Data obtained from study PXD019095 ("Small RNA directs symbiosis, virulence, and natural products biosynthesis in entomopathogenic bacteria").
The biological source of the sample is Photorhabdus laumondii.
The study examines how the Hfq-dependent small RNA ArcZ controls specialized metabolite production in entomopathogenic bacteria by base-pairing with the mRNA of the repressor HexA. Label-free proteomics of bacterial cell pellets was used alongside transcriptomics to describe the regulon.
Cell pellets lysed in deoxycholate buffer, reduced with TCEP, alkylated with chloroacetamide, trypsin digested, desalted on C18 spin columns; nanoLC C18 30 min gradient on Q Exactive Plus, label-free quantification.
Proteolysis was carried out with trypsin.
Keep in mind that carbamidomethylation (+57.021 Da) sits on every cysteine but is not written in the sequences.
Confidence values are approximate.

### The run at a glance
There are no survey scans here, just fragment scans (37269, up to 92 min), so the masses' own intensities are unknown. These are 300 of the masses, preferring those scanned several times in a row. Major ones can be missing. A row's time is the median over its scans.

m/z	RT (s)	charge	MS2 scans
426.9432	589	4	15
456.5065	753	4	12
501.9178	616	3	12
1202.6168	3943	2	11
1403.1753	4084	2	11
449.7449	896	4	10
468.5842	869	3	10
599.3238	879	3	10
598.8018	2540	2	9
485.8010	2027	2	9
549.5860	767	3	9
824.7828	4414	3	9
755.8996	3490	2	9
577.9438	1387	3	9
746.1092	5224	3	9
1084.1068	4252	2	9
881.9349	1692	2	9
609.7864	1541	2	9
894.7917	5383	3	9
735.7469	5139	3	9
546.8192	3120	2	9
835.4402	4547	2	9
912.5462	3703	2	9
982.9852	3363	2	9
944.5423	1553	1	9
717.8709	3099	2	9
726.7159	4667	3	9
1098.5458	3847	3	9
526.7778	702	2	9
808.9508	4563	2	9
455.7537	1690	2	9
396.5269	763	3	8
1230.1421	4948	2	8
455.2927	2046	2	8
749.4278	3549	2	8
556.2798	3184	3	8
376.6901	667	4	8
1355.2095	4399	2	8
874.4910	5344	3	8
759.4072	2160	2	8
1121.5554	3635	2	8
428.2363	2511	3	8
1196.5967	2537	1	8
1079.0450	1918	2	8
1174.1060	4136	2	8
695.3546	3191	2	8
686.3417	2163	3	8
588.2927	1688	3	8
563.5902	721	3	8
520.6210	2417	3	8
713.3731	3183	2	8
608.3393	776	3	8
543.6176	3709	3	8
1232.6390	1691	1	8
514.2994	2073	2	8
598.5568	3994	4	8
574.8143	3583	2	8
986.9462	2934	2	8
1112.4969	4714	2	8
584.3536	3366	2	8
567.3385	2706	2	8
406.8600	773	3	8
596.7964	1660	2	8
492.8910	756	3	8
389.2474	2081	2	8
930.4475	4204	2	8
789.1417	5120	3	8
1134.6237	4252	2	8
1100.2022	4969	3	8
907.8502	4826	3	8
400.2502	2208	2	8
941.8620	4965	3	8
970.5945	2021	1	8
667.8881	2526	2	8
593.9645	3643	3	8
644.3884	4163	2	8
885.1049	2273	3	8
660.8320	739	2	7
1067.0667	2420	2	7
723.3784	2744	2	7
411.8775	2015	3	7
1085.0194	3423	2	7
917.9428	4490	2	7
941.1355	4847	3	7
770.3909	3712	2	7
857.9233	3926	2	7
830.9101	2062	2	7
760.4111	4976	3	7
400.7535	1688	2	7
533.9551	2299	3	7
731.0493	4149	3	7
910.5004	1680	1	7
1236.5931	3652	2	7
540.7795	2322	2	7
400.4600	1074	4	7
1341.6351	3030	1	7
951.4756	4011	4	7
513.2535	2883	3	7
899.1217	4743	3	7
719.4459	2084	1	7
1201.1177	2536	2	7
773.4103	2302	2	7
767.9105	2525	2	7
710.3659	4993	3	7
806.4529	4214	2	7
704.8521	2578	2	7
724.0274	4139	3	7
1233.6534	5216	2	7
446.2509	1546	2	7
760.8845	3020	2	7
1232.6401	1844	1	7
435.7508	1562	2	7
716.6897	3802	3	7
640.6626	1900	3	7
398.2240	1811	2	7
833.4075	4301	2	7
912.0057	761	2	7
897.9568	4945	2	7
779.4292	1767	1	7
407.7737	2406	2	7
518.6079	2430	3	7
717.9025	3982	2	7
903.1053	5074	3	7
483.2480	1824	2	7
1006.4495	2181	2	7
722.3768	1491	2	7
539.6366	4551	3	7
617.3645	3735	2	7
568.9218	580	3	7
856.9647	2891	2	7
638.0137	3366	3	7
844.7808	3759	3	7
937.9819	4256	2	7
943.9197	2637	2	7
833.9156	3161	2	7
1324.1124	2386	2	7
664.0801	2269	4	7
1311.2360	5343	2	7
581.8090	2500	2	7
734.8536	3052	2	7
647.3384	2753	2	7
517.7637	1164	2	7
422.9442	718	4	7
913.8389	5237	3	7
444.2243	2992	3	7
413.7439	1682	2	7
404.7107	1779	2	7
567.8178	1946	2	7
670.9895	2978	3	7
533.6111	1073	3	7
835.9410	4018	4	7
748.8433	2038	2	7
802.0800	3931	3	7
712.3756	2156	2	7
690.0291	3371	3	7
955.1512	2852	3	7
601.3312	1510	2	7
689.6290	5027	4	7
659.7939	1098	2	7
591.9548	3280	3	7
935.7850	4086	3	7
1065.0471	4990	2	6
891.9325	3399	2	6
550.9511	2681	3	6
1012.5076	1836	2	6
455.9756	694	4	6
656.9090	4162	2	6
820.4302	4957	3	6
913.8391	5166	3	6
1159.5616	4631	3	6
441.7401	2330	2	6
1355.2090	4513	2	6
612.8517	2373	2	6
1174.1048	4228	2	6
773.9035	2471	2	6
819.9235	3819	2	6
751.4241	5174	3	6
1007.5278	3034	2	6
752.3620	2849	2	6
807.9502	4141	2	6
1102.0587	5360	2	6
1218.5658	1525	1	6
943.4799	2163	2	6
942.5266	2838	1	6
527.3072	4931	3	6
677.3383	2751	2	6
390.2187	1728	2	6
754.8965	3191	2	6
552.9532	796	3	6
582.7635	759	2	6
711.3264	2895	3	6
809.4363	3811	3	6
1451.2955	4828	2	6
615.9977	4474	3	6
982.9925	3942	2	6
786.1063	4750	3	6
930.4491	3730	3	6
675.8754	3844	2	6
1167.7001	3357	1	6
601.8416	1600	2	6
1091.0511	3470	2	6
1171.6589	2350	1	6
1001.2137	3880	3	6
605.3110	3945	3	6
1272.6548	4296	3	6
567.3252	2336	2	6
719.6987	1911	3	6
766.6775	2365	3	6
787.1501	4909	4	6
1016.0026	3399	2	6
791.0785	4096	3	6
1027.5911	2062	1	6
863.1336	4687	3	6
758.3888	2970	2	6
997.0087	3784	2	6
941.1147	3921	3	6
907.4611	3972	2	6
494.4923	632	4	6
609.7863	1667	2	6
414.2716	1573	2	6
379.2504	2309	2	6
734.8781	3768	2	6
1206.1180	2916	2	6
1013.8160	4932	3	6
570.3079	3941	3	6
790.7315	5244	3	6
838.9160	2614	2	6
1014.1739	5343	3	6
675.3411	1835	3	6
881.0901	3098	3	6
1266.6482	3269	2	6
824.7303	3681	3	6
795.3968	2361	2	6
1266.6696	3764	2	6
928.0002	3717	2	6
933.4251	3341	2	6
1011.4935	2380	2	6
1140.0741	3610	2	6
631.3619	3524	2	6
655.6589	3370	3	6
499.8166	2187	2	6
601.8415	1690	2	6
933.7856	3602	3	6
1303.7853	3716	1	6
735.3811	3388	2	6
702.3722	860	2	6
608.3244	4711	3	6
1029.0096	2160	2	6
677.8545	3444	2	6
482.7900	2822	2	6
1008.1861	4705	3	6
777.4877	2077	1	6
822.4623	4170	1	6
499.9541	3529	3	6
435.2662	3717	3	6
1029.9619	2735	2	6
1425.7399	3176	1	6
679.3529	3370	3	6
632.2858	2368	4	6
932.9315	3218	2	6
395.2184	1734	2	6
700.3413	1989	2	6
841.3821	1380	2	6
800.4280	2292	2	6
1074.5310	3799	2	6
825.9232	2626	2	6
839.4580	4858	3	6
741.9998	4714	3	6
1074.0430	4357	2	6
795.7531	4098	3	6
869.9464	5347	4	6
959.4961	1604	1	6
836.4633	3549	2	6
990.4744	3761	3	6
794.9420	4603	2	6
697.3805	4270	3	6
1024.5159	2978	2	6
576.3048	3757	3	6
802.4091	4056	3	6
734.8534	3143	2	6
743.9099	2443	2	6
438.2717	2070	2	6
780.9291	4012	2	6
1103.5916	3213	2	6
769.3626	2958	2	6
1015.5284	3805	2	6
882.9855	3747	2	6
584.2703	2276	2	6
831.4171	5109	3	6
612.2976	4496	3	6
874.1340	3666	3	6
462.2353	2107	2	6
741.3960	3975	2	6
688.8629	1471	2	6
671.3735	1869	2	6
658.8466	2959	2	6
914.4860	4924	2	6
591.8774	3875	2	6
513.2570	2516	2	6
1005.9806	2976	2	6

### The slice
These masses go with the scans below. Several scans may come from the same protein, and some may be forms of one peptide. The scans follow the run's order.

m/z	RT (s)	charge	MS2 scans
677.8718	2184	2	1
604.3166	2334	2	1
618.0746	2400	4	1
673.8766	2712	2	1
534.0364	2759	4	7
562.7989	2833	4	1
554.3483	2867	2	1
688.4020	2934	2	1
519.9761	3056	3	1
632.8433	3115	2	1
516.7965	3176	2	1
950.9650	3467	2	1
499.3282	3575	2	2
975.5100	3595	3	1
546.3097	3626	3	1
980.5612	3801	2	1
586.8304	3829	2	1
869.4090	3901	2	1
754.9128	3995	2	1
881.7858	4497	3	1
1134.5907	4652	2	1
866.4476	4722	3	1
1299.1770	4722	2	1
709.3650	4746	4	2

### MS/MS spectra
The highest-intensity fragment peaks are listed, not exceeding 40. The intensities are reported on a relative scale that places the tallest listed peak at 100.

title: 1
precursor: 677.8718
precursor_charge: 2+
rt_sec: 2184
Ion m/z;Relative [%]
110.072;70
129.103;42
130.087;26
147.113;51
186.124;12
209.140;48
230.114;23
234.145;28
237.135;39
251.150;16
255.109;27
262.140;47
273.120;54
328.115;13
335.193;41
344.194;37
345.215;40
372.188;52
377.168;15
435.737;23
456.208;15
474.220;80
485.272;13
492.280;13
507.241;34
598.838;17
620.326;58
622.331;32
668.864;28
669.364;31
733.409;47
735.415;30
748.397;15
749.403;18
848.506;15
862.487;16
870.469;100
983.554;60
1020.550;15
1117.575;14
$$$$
Hits:
1. GTNVLHILGDTSK (prob. 0.99)
Protein: Fimbria/pilus periplasmic chaperone (GPY51_07850, A0A6L9JLK8)
Explained peaks: imm H (110.072); y1-H2O (129.103); y1-NH3 (130.087); y1 (147.113); y2 (234.145); LH internal (251.150); b3-H2O (255.109); b3 (273.120); y3 (335.193); a4 (344.194); b4 (372.188); y8++ (435.737); b5 (485.272); y9++ (492.280); y5 (507.241); y11++ (598.838); y6 (620.326); b6 (622.331); precursor-H2O++ (668.864); precursor-H2O++ isotope (669.364); y7 (733.409); b7 (735.415); b8 (848.506); y8 (870.469); y9 (983.554); b10 (1020.550)

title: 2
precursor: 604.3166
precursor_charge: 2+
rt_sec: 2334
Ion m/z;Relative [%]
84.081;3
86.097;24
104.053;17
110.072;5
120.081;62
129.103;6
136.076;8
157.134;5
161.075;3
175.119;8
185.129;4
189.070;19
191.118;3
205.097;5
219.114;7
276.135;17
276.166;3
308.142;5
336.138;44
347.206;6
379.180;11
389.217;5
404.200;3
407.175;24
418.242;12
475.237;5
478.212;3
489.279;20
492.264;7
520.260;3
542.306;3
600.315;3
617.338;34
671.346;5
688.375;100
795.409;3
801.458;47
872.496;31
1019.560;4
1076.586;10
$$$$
Hits:
1. MGFAIAQAAATR (prob. 0.99)
Protein: Coenzyme A biosynthesis bifunctional protein CoaBC (coaBC, A0A6L9JRG8)
Explained peaks: imm L/I (86.097); imm M (104.053); imm F (120.081); AI-CO internal (157.134); a2 (161.075); y1 (175.119); AI internal (185.129); b2 (189.070); FA-CO internal (191.118); GF internal (205.097); FA internal (219.114); GFA internal (276.135); y2 (276.166); a3 (308.142); b3 (336.138); y3 (347.206); a4 (379.180); GFAI internal (389.217); b4 (407.175); y4 (418.242); y5 (489.279); a5 (492.264); b5 (520.260); y6-NH3 (600.315); y6 (617.338); y7-NH3 (671.346); y7 (688.375); y8 (801.458); y9 (872.496); y10 (1019.560); y11 (1076.586)

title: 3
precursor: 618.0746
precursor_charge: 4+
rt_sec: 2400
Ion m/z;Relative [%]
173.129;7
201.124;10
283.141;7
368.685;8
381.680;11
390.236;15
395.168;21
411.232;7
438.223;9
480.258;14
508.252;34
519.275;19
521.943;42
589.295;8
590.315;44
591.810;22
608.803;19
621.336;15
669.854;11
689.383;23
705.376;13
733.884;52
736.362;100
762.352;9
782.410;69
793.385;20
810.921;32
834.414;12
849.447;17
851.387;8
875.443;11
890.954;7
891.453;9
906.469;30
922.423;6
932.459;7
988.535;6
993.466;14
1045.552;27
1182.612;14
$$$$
Hits:
1. AADHIIDIGPGAGVHGGEIVAEGSVK (prob. 0.99)
Protein: UvrABC system protein A (uvrA, A0A6L9JT17)
Explained peaks: GPGA internal (283.141); b7++ (368.685); y4 (390.236); b4 (395.168); a5 (480.258); b5 (508.252); y5 (519.275); y17+++ (521.943); y6 (590.315); y12++ (591.810); b6 (621.336); y14++ (669.854); y7 (689.383); y15++ (705.376); y16++ (733.884); b7 (736.362); y17++ (782.410); y18++ (810.921); b18++ (834.414); b8 (849.447); b19++ (890.954); b19++ isotope (891.453); b9 (906.469); y10 (988.535); y11 (1045.552); y12 (1182.612)

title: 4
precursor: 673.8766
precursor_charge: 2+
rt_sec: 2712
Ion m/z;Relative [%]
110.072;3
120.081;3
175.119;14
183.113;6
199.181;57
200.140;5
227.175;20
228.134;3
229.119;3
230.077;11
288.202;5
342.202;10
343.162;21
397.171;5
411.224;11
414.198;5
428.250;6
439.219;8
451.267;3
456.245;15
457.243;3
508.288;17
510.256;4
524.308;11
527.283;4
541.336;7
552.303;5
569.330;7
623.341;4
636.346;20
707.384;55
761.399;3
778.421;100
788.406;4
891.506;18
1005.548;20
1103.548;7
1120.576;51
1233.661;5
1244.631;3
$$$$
Hits:
1. LLDNLAAQGYIR (prob. 0.99)
Protein: UvrABC system protein A (uvrA, A0A6L9JT17)
Explained peaks: y1 (175.119); a2 (199.181); NL-CO internal (200.140); b2 (227.175); NL internal (228.134); LD internal (229.119); DN internal (230.077); y2 (288.202); b3 (342.202); LDN internal (343.162); DNLA internal (414.198); a4 (428.250); b4-NH3 (439.219); y3 (451.267); b4 (456.245); b4 isotope (457.243); y4 (508.288); a5 (541.336); b5-NH3 (552.303); b5 (569.330); b6-NH3 (623.341); y5 (636.346); y6 (707.384); y7-NH3 (761.399); y7 (778.421); y8 (891.506); y9 (1005.548); y10-NH3 (1103.548); y10 (1120.576); y11 (1233.661)

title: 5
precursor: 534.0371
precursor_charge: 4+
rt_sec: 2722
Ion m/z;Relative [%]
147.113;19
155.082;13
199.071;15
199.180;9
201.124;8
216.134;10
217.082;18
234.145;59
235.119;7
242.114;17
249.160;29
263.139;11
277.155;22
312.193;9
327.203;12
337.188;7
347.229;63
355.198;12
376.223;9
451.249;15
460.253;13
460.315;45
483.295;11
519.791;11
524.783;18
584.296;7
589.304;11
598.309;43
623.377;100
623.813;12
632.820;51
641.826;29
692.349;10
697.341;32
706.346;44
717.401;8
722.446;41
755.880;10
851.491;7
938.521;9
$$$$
Hits: no confident match

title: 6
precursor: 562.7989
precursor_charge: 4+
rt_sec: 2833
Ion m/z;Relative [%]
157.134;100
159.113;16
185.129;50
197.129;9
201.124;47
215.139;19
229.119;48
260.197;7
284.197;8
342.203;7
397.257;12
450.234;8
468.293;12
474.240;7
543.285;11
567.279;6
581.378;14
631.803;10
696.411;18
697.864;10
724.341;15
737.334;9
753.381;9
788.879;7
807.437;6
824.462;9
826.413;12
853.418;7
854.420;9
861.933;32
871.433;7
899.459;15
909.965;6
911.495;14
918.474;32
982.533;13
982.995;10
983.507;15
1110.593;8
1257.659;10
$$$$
Hits:
1. AIVELAEQHFQASQDLAHLK (prob. 0.99)
Protein: Coenzyme A biosynthesis bifunctional protein CoaBC (coaBC, A0A6L9JRG8)
Explained peaks: a2 (157.134); b2 (185.129); VE-CO internal (201.124); VE internal (229.119); y2 (260.197); b3 (284.197); IVE internal (342.203); y3 (397.257); y4 (468.293); y5 (581.378); y6 (696.411); y12++ (697.864); y13-NH3++ (753.381); y7-NH3 (807.437); y7 (824.462); y14++ (826.413); y15-NH3++ (853.418); y15++ (861.933); y16-NH3++ (909.965); y8 (911.495); y16++ (918.474); y9 (982.533); y17++ (982.995); y17++ isotope (983.507); y10 (1110.593); y11 (1257.659)

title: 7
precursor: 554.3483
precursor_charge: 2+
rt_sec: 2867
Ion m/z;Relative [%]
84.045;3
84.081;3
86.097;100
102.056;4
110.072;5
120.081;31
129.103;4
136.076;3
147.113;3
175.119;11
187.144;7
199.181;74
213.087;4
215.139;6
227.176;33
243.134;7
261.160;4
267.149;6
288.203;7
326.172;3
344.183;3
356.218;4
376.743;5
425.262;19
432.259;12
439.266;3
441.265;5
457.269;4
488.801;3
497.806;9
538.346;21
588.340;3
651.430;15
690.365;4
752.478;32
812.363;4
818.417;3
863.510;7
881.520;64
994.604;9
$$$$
Hits:
1. LLETLIHLR (prob. 0.99)
Protein: UvrABC system protein A (uvrA, A0A6L9JT17)
Explained peaks: imm E-H2O (84.045); imm L/I (86.097); imm E (102.056); imm H (110.072); y1 (175.119); TL-CO internal (187.144); a2 (199.181); TL internal (215.139); b2 (227.176); LE internal (243.134); y4-NH3++ (261.160); y2 (288.203); LET-H2O internal (326.172); LET internal (344.183); b3 (356.218); y6++ (376.743); y3 (425.262); y7-H2O++ (432.259); y7++ (441.265); b4 (457.269); y8-H2O++ (488.801); y8++ (497.806); y4 (538.346); y5 (651.430); y6 (752.478); y7-H2O (863.510); y7 (881.520); y8 (994.604)

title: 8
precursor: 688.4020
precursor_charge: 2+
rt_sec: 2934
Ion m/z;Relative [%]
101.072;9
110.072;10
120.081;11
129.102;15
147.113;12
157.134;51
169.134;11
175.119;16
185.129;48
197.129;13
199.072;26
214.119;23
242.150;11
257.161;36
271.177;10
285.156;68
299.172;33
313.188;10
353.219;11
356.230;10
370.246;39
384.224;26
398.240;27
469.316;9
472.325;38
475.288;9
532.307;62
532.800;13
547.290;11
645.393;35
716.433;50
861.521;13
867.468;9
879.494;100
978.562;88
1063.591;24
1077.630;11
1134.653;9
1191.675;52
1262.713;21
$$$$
Hits:
1. IAGGVVYAIGNTIK (prob. 0.99)
Protein: Fimbria/pilus periplasmic chaperone (GPY51_07850, A0A6L9JLK8)
Explained peaks: y1-H2O (129.102); y1 (147.113); a2 (157.134); b2 (185.129); GGV internal (214.119); b3 (242.150); a4 (271.177); IGN internal (285.156); b4 (299.172); GGVV internal (313.188); a5 (370.246); b5 (398.240); y4 (475.288); y5 (532.307); y6 (645.393); y7 (716.433); y8 (879.494); y9 (978.562); y10 (1077.630); y11 (1134.653); y12 (1191.675); y13 (1262.713)

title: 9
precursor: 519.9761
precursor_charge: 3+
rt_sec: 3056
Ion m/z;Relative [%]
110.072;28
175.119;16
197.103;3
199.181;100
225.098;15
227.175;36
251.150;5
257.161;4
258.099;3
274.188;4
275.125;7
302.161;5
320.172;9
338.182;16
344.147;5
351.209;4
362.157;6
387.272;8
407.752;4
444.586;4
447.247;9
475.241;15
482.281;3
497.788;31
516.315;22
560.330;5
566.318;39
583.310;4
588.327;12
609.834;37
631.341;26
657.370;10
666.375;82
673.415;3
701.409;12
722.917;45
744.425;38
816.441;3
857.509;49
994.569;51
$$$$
Hits:
1. LLLSHHLLDEIVR (prob. 0.99)
Protein: Coenzyme A biosynthesis bifunctional protein CoaBC (coaBC, A0A6L9JRG8)
Explained peaks: imm H (110.072); y1 (175.119); SH-CO internal (197.103); a2 (199.181); SH internal (225.098); b2 (227.175); HL internal (251.150); y2-NH3 (257.161); y2 (274.188); HH internal (275.125); LSH-H2O internal (320.172); LSH internal (338.182); SHH-H2O internal (344.147); b6++ (351.209); SHH internal (362.157); y3 (387.272); b7++ (407.752); y11+++ (444.586); LSHH internal (475.241); y12+++ (482.281); y8++ (497.788); y4 (516.315); y9++ (566.318); y10++ (609.834); y5 (631.341); y11-H2O++ (657.370); y11++ (666.375); a6 (673.415); b6 (701.409); y12++ (722.917); y6 (744.425); y7 (857.509); y8 (994.569)

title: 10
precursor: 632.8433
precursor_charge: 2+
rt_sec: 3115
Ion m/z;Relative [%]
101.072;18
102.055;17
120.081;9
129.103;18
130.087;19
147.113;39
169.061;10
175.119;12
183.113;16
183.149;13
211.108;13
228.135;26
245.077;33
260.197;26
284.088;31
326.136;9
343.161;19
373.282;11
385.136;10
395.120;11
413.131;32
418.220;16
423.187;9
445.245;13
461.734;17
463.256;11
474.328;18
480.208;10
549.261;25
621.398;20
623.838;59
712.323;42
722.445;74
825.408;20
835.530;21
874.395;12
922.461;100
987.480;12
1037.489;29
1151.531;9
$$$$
Hits:
1. QGDEITFTLIK (prob. 0.99)
Protein: Coenzyme A biosynthesis bifunctional protein CoaBC (coaBC, A0A6L9JRG8)
Explained peaks: a1 (101.072); imm E (102.055); imm F (120.081); y1-H2O (129.103); y1-NH3 (130.087); y1 (147.113); b2-NH3 (169.061); DE internal (245.077); y2 (260.197); b3-NH3 (284.088); y3 (373.282); b4-NH3 (413.131); ITFT internal (463.256); y4 (474.328); y5 (621.398); precursor-H2O++ (623.838); y6 (722.445); y7 (835.530); b8-H2O (874.395); b9-H2O (987.480)
Likely interfering peptide: LNDPLYMGWR [z=2] - y1 (175.119); b2 (228.135); b3 (343.161); y3 (418.220); y4 (549.261); y5 (712.323); y6 (825.408); y7 (922.461); y8 (1037.489); y9 (1151.531)

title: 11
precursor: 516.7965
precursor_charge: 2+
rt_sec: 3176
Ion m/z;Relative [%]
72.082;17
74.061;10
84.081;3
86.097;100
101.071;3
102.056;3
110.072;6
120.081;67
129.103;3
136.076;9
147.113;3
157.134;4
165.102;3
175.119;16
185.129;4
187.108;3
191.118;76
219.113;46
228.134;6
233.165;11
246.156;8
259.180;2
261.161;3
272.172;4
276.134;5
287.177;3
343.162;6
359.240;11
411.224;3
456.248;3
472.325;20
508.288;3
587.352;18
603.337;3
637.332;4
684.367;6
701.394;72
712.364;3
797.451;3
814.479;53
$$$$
Hits:
1. AFINDLLAR (prob. 0.99)
Protein: DNA primase (dnaG, A0A6L9JMP4)
Explained peaks: imm L/I (86.097); imm F (120.081); LA-CO internal (157.134); y1 (175.119); LA internal (185.129); a2 (191.118); b2 (219.113); IN internal (228.134); FI-CO internal (233.165); y2 (246.156); FI internal (261.161); IND internal (343.162); y3 (359.240); INDL internal (456.248); y4 (472.325); precursor-NH3++ (508.288); y5 (587.352); y6-NH3 (684.367); y6 (701.394); y7-NH3 (797.451); y7 (814.479)

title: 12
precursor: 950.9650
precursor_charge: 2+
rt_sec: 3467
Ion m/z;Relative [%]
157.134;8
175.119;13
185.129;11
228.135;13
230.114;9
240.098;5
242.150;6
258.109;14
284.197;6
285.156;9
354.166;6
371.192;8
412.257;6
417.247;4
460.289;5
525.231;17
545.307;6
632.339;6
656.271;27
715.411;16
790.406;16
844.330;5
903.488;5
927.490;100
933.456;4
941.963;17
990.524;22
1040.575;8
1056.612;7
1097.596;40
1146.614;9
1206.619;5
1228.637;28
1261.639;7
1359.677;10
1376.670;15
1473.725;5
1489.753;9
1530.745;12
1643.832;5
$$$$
Hits:
1. QELGNMMGIPDAVQLER (prob. 0.99)
Protein: DNA primase (dnaG, A0A6L9JMP4)
Explained peaks: y1 (175.119); VQ internal (228.135); a2 (230.114); b2-H2O (240.098); QL internal (242.150); b2 (258.109); LGN internal (285.156); b3-NH3 (354.166); b3 (371.192); AVQL internal (412.257); y3 (417.247); b5-NH3 (525.231); y4 (545.307); b6-NH3 (656.271); y6 (715.411); b8-NH3 (844.330); y8 (927.490); precursor-H2O++ (941.963); y9 (1040.575); y10 (1097.596); y11 (1228.637); y12 (1359.677); y13 (1473.725); y14 (1530.745); y15 (1643.832)

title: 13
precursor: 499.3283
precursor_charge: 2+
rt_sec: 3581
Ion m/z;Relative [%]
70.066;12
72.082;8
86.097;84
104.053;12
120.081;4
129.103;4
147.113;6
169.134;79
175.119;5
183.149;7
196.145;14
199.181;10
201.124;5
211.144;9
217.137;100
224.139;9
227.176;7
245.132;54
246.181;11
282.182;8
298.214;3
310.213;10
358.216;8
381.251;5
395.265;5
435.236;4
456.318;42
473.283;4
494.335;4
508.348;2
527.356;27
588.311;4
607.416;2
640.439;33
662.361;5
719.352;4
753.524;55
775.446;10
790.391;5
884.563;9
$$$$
Hits:
1. LMLLAPIVK (prob. 0.99)
Protein: UvrABC system protein A (uvrA, A0A6L9JT17)
Explained peaks: imm P (70.066); imm V (72.082); imm L/I (86.097); imm M (104.053); y1-H2O (129.103); y1 (147.113); PI-CO internal (183.149); LL-CO internal (199.181); PI internal (211.144); a2 (217.137); LL internal (227.176); b2 (245.132); y2 (246.181); LAP internal (282.182); LLA internal (298.214); PIV internal (310.213); b3 (358.216); APIV internal (381.251); LLAP internal (395.265); y4 (456.318); y5 (527.356); y6 (640.439); y7 (753.524); y8 (884.563)

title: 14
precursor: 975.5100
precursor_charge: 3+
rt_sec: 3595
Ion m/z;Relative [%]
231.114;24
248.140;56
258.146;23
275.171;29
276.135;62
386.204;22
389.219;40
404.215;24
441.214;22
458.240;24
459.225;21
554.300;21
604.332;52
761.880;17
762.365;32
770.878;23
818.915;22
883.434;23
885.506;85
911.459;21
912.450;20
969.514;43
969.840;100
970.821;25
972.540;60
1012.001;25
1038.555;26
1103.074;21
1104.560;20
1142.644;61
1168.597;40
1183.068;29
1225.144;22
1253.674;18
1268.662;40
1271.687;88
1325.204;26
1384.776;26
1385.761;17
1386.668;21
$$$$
Hits:
1. QFLSLMEKPDVDHIEGLSPAISIEQK (prob. 0.99)
Protein: UvrABC system protein A (uvrA, A0A6L9JT17)
Explained peaks: a2 (248.140); y2-NH3 (258.146); y2 (275.171); b2 (276.135); y3-H2O (386.204); b3 (389.219); y3 (404.215); b4-H2O (458.240); b4-NH3 (459.225); y5 (604.332); b13-H2O++ (761.880); b13-NH3++ (762.365); b13++ (770.878); b15-NH3++ (883.434); y8 (885.506); precursor-H2O+++ (969.514); precursor-NH3+++ (969.840); y9 (972.540); b18-NH3++ (1012.001); y19++ (1038.555); y20++ (1103.074); b20++ (1104.560); y11 (1142.644); y21++ (1168.597); y22++ (1225.144); y12-H2O (1253.674); y23++ (1268.662); y12 (1271.687); y24++ (1325.204); y13 (1384.776); y13 isotope (1385.761); b12-NH3 (1386.668)

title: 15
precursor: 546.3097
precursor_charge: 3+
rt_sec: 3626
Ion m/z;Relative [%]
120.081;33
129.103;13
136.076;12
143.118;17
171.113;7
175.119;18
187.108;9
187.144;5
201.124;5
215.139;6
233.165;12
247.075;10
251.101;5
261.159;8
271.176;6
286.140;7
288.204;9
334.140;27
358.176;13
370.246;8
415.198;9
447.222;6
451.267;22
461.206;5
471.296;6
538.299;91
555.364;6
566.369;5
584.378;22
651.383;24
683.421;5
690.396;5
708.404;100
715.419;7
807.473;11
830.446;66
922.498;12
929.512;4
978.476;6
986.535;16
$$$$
Hits:
1. KLQTLMDVGLSYIR (prob. 0.99)
Protein: UvrABC system protein A (uvrA, A0A6L9JT17)
Explained peaks: imm Y (136.076); GL-CO internal (143.118); GL internal (171.113); y1 (175.119); TL-CO internal (187.144); LS internal (201.124); TL internal (215.139); MD internal (247.075); SY internal (251.101); y2-NH3 (271.176); y2 (288.204); b3 (370.246); y3 (451.267); TLMD internal (461.206); b4 (471.296); y4 (538.299); b5-H2O (566.369); b5 (584.378); y5 (651.383); y6-H2O (690.396); y6 (708.404); b6 (715.419); y7 (807.473); b7 (830.446); y8 (922.498); b8 (929.512); b9 (986.535)

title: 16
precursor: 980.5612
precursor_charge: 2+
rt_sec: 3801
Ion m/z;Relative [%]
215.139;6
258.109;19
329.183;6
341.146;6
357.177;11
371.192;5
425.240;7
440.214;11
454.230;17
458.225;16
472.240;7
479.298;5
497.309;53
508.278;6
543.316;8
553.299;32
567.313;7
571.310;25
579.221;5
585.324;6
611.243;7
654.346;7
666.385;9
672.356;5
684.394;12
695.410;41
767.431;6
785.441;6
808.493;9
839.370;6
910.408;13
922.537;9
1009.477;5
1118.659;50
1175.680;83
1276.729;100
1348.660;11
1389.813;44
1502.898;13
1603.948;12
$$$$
Hits:
1. GAEVTLITGPVNLPTPPGVK (prob. 0.99)
Protein: Coenzyme A biosynthesis bifunctional protein CoaBC (coaBC, A0A6L9JRG8)
Explained peaks: TL internal (215.139); b3 (258.109); a4 (329.183); b4 (357.177); b5-H2O (440.214); b5 (458.225); y5 (497.309); a6 (543.316); b6-H2O (553.299); b6 (571.310); b7-H2O (666.385); b7 (684.394); y7 (695.410); b8-H2O (767.431); b8 (785.441); y8 (808.493); y9 (922.537); y11 (1118.659); y12 (1175.680); y13 (1276.729); y14 (1389.813); y15 (1502.898); y16 (1603.948)

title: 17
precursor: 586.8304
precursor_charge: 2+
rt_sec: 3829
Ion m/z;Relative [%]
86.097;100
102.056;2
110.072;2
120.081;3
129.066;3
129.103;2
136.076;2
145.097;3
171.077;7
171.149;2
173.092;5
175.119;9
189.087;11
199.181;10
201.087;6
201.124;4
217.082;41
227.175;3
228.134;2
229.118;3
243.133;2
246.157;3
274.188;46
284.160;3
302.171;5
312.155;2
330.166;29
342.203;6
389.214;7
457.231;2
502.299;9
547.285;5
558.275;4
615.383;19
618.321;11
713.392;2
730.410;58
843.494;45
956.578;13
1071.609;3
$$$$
Hits:
1. TDIIDLIDVR (prob. 0.99)
Protein: DNA primase (dnaG, A0A6L9JMP4)
Explained peaks: imm L/I (86.097); y1 (175.119); a2 (189.087); II-CO internal (199.181); DI-CO internal (201.124); b2 (217.082); II internal (227.175); DI internal (229.118); y2 (274.188); a3 (302.171); b3-H2O (312.155); b3 (330.166); DII internal (342.203); y3 (389.214); DIID internal (457.231); y4 (502.299); b5 (558.275); y5 (615.383); y6 (730.410); y7 (843.494); y8 (956.578); y9 (1071.609)

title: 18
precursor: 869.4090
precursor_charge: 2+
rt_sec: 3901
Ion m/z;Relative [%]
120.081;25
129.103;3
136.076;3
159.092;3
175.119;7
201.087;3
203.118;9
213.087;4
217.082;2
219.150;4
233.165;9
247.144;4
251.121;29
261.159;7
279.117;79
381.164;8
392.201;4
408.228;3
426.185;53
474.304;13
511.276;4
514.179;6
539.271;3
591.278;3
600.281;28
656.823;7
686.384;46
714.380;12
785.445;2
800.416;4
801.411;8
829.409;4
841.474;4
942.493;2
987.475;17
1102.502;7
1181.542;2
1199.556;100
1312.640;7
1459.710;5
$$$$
Hits:
1. FMFLPDGEDPDSLVR (prob. 0.99)
Protein: DNA primase (dnaG, A0A6L9JMP4)
Explained peaks: imm F (120.081); y1 (175.119); PD internal (213.087); FL-CO internal (233.165); a2 (251.121); FL internal (261.159); b2 (279.117); y7-H2O++ (392.201); b3 (426.185); y4 (474.304); a4 (511.276); PDGED internal (514.179); b4 (539.271); y11-H2O++ (591.278); y11++ (600.281); y12++ (656.823); y6 (686.384); y7 (801.411); y9 (987.475); y10 (1102.502); y11-H2O (1181.542); y11 (1199.556); y12 (1312.640); y13 (1459.710)

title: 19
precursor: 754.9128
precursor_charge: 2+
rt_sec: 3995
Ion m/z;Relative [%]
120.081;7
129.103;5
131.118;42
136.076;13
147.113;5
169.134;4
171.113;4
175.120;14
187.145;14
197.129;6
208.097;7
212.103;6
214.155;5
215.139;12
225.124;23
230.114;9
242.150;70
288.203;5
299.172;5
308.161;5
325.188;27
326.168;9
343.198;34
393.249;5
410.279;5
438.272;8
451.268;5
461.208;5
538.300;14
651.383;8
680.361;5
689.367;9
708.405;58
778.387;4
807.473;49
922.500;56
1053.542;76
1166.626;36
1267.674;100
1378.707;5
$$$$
Relative to scan 15, this peptide measures about 128.10 Da lighter. Shared peaks include scan 15's y1, y2, y3, y4, y5, y6, y7 and y8. Moved by the same mass: scan 15's b3 to 242.150 (b2 here), b4 to 343.198 (b3 here).
Hits:
1. LQTLMDVGLSYIR (prob. 0.99)
Protein: UvrABC system protein A (uvrA, A0A6L9JT17)
Explained peaks: imm Y (136.076); GL internal (171.113); y1 (175.120); TL-CO internal (187.145); TL-H2O internal (197.129); QT-H2O internal (212.103); a2 (214.155); TL internal (215.139); b2-NH3 (225.124); QT internal (230.114); b2 (242.150); y2 (288.203); b3-H2O (325.188); b3-NH3 (326.168); b3 (343.198); b4-H2O (438.272); y3 (451.268); TLMD internal (461.208); y4 (538.300); y5 (651.383); y12-H2O++ (689.367); y6 (708.405); y7 (807.473); y8 (922.500); y9 (1053.542); y10 (1166.626); y11 (1267.674); y12-NH3 (1378.707)

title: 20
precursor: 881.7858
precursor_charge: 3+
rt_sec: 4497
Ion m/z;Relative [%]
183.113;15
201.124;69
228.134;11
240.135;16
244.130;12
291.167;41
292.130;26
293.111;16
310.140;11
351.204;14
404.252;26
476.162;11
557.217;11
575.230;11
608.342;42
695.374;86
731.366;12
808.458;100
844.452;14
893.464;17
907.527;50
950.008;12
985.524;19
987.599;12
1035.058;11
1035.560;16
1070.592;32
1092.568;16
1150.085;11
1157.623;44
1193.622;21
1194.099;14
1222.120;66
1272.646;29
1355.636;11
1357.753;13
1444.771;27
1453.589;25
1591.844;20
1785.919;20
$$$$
Hits:
1. VTGSDDVAIGHFSSLSYVLSGFIGSK (prob. 0.99)
Protein: Ascorbate-specific PTS system EIIC component (GPY51_04550, A0A6L9JK69)
Explained peaks: b2-H2O (183.113); b2 (201.124); b3-H2O (240.135); y3 (291.167); SGF internal (292.130); y4 (404.252); b6-H2O (557.217); b6 (575.230); y6 (608.342); y7 (695.374); y8 (808.458); y17++ (893.464); y9 (907.527); y18++ (950.008); y19++ (985.524); y20++ (1035.058); y20++ isotope (1035.560); y10 (1070.592); y21++ (1092.568); y22++ (1150.085); y11 (1157.623); y24++ (1222.120); y25++ (1272.646); b14-H2O (1355.636); y14 (1444.771); y15 (1591.844); y17 (1785.919)

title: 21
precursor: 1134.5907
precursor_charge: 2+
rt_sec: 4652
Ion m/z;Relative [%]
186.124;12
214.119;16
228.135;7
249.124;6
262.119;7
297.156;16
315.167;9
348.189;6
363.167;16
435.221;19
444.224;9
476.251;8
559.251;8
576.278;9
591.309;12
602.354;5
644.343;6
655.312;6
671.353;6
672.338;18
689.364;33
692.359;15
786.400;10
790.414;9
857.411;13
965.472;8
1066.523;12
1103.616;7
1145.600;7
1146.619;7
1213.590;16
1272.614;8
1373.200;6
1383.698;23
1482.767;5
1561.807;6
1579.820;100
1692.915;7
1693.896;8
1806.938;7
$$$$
Hits:
1. NVTFNLPVGLFTCITGVSGSGK (prob. 0.99)
Protein: UvrABC system protein A (uvrA, A0A6L9JT17)
Explained peaks: a2 (186.124); b2 (214.119); NL internal (228.135); TF internal (249.124); FN internal (262.119); b3-H2O (297.156); b3 (315.167); y4 (348.189); TFN internal (363.167); y5 (435.221); b4-H2O (444.224); TFNL internal (476.251); b5-NH3 (559.251); b5 (576.278); y7 (591.309); b6-H2O (671.353); b6-NH3 (672.338); b6 (689.364); y8 (692.359); y16++ (790.414); y10 (965.472); y11 (1066.523); y12 (1213.590); y14 (1383.698); y15 (1482.767); y16-H2O (1561.807); y16 (1579.820); y17 (1692.915); y17 isotope (1693.896); y18 (1806.938)

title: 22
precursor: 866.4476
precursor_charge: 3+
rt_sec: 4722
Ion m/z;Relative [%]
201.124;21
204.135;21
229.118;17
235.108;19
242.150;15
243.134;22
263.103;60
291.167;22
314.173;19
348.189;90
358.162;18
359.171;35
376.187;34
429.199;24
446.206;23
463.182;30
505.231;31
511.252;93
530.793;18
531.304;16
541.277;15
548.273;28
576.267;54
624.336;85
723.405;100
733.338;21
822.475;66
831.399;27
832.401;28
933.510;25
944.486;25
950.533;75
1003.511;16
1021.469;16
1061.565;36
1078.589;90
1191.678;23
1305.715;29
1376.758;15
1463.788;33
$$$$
Hits:
1. FDIEAPFNSLSANIQQVVLYGSGK (prob. 0.99)
Protein: UvrABC system protein A (uvrA, A0A6L9JT17)
Explained peaks: SL internal (201.124); y2 (204.135); DI internal (229.118); a2 (235.108); IQ internal (242.150); IE internal (243.134); b2 (263.103); y3 (291.167); IEA internal (314.173); y4 (348.189); DIE internal (358.162); PFN internal (359.171); b3 (376.187); DIEA internal (429.199); PFNS internal (446.206); b4 (505.231); y5 (511.252); y10-H2O++ (530.793); y10-H2O++ isotope (531.304); a5 (548.273); b5 (576.267); y6 (624.336); y7 (723.405); y8 (822.475); y9-NH3 (933.510); y9 (950.533); b9 (1021.469); y10-NH3 (1061.565); y10 (1078.589); y11 (1191.678); y12 (1305.715); y13 (1376.758); y14 (1463.788)

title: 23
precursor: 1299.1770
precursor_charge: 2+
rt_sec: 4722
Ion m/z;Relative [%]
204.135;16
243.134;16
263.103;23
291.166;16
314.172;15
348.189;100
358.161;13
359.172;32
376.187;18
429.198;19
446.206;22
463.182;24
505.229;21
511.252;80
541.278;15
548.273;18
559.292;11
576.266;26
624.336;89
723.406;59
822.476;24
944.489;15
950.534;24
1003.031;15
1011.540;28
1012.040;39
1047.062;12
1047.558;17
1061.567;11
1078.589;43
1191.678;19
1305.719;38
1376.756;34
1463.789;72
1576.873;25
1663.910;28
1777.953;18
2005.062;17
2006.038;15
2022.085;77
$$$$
The same neutral mass as scan 22, in a different charge state and at about the same time. The peaks in common include scan 22's y7, y8, y9, y10, y11, y12, y13 and y14.
Hits:
1. FDIEAPFNSLSANIQQVVLYGSGK (prob. 0.90)
Protein: UvrABC system protein A (uvrA, A0A6L9JT17)
Explained peaks: y2 (204.135); IE internal (243.134); b2 (263.103); y3 (291.166); IEA internal (314.172); y4 (348.189); DIE internal (358.161); PFN internal (359.172); b3 (376.187); DIEA internal (429.198); PFNS internal (446.206); b4 (505.229); y5 (511.252); a5 (548.273); PFNSL internal (559.292); b5 (576.266); y6 (624.336); y7 (723.406); y8 (822.476); y9 (950.534); y19-NH3++ (1003.031); y19++ (1011.540); y19++ isotope (1012.040); y20++ (1047.062); y20++ isotope (1047.558); y10-NH3 (1061.567); y10 (1078.589); y11 (1191.678); y12 (1305.719); y13 (1376.756); y14 (1463.789); y15 (1576.873); y16 (1663.910); y17 (1777.953); y19 (2022.085)

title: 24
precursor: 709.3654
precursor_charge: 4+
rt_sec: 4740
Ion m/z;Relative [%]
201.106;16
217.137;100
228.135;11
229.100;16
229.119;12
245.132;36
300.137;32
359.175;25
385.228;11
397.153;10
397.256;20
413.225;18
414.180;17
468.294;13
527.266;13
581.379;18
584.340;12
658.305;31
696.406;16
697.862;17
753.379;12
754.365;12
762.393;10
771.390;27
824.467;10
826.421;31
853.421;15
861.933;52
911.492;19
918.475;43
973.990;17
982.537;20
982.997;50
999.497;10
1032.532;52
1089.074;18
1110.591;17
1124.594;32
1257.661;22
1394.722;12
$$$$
Against scan 6, the neutral mass is about 586.27 Da heavier. Recurring here: scan 6's y9, y10, y11, y12++, y14++, y15++, y16++ and y17++. Shifted by that mass: that scan's b2 to 771.390 (b7 here).
Hits:
1. MLNPMAIVELAEQHFQASQDLAHLK (prob. 0.99)
Protein: Coenzyme A biosynthesis bifunctional protein CoaBC (coaBC, A0A6L9JRG8)
Explained peaks: PM-CO internal (201.106); a2 (217.137); LN internal (228.135); PM internal (229.100); VE internal (229.119); b2 (245.132); PMA internal (300.137); b3 (359.175); y3 (397.256); PMAI internal (413.225); NPMA internal (414.180); y4 (468.294); y5 (581.379); b6 (658.305); y6 (696.406); y12++ (697.862); b7-H2O (753.379); b7-NH3 (754.365); b7 (771.390); y7 (824.467); y14++ (826.421); y15++ (861.933); y8 (911.492); y16++ (918.475); y17-H2O++ (973.990); y9 (982.537); y17++ (982.997); b9 (999.497); y18++ (1032.532); y19++ (1089.074); y10 (1110.591); y20++ (1124.594); y11 (1257.661); y12 (1394.722)

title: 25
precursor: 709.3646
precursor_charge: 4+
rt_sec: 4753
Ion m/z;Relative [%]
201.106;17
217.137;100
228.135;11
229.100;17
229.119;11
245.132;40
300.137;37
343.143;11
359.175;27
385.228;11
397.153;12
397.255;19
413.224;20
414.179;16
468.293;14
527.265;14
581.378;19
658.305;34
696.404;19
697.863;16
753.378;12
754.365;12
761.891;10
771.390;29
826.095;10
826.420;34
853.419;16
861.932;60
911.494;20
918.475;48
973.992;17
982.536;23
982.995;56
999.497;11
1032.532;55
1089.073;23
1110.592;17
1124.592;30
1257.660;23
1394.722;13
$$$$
Same precursor as scan 24 and at about the same time. Shared peaks include scan 24's y12++, y14++, y15++, y16++, y17++, y18++, y19++ and y20++.
Hits:
1. MLNPMAIVELAEQHFQASQDLAHLK (prob. 0.99)
Protein: Coenzyme A biosynthesis bifunctional protein CoaBC (coaBC, A0A6L9JRG8)
Explained peaks: PM-CO internal (201.106); a2 (217.137); LN internal (228.135); PM internal (229.100); VE internal (229.119); b2 (245.132); PMA internal (300.137); NPM internal (343.143); b3 (359.175); y3 (397.255); PMAI internal (413.224); NPMA internal (414.179); y4 (468.293); y5 (581.378); b6 (658.305); y6 (696.404); y12++ (697.863); b7-H2O (753.378); b7-NH3 (754.365); y13++ (761.891); b7 (771.390); y22+++ (826.095); y14++ (826.420); y15++ (861.932); y8 (911.494); y16++ (918.475); y17-H2O++ (973.992); y9 (982.536); y17++ (982.995); b9 (999.497); y18++ (1032.532); y19++ (1089.073); y10 (1110.592); y20++ (1124.592); y11 (1257.660); y12 (1394.722)

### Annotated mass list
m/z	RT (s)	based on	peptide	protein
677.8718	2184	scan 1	GTNVLHILGDTSK	Fimbria/pilus periplasmic chaperone (A0A6L9JLK8)
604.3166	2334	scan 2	MGFAIAQAAATR	coaBC
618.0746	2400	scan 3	AADHIIDIGPGAGVHGGEIVAEGSVK	uvrA
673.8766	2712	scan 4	LLDNLAAQGYIR	uvrA
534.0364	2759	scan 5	unassigned	-
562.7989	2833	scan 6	AIVELAEQHFQASQDLAHLK	coaBC
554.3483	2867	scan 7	LLETLIHLR	uvrA
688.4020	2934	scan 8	IAGGVVYAIGNTIK	Fimbria/pilus periplasmic chaperone (A0A6L9JLK8)
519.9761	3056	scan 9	LLLSHHLLDEIVR	coaBC
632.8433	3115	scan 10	QGDEITFTLIK	coaBC
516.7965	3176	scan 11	AFINDLLAR	dnaG
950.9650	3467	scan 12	QELGNMMGIPDAVQLER	dnaG
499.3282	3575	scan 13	LMLLAPIVK	uvrA
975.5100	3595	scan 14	QFLSLMEKPDVDHIEGLSPAISIEQK	uvrA
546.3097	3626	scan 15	KLQTLMDVGLSYIR	uvrA
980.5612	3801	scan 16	GAEVTLITGPVNLPTPPGVK	coaBC
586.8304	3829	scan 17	TDIIDLIDVR	dnaG
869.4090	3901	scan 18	FMFLPDGEDPDSLVR	dnaG
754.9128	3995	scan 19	LQTLMDVGLSYIR	uvrA
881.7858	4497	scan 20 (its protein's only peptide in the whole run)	VTGSDDVAIGHFSSLSYVLSGFIGSK	Ascorbate-specific PTS system EIIC component (A0A6L9JK69) (rests on one peptide)
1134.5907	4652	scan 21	NVTFNLPVGLFTCITGVSGSGK	uvrA
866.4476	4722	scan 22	FDIEAPFNSLSANIQQVVLYGSGK	uvrA
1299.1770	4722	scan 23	FDIEAPFNSLSANIQQVVLYGSGK	uvrA
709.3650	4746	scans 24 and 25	MLNPMAIVELAEQHFQASQDLAHLK	coaBC

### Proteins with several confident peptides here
- Scans 1 and 8: 2 peptides of Fimbria/pilus periplasmic chaperone (GPY51_07850, A0A6L9JLK8). These scans cover residues 92-104 and 135-148 of its 246 residues.
- Scans 2, 6, 9, 10, 16, 24 and 25: 6 peptides of Coenzyme A biosynthesis bifunctional protein CoaBC (coaBC, A0A6L9JRG8). These scans cover residues 168-192, 218-249, 295-305 and 385-397 of its 405 residues.
- Scans 3, 4, 7, 13, 14, 15, 19, 21, 22 and 23: 9 peptides of UvrABC system protein A (uvrA, A0A6L9JT17). These scans cover residues 63-88, 148-156, 165-176, 330-353, 527-535, 553-578, 625-646 and 809-822 of its 944 residues.
- Scans 11, 12, 17 and 18: 4 peptides of DNA primase (dnaG, A0A6L9JMP4). These scans cover residues 8-26, 337-351 and 413-429 of its 581 residues.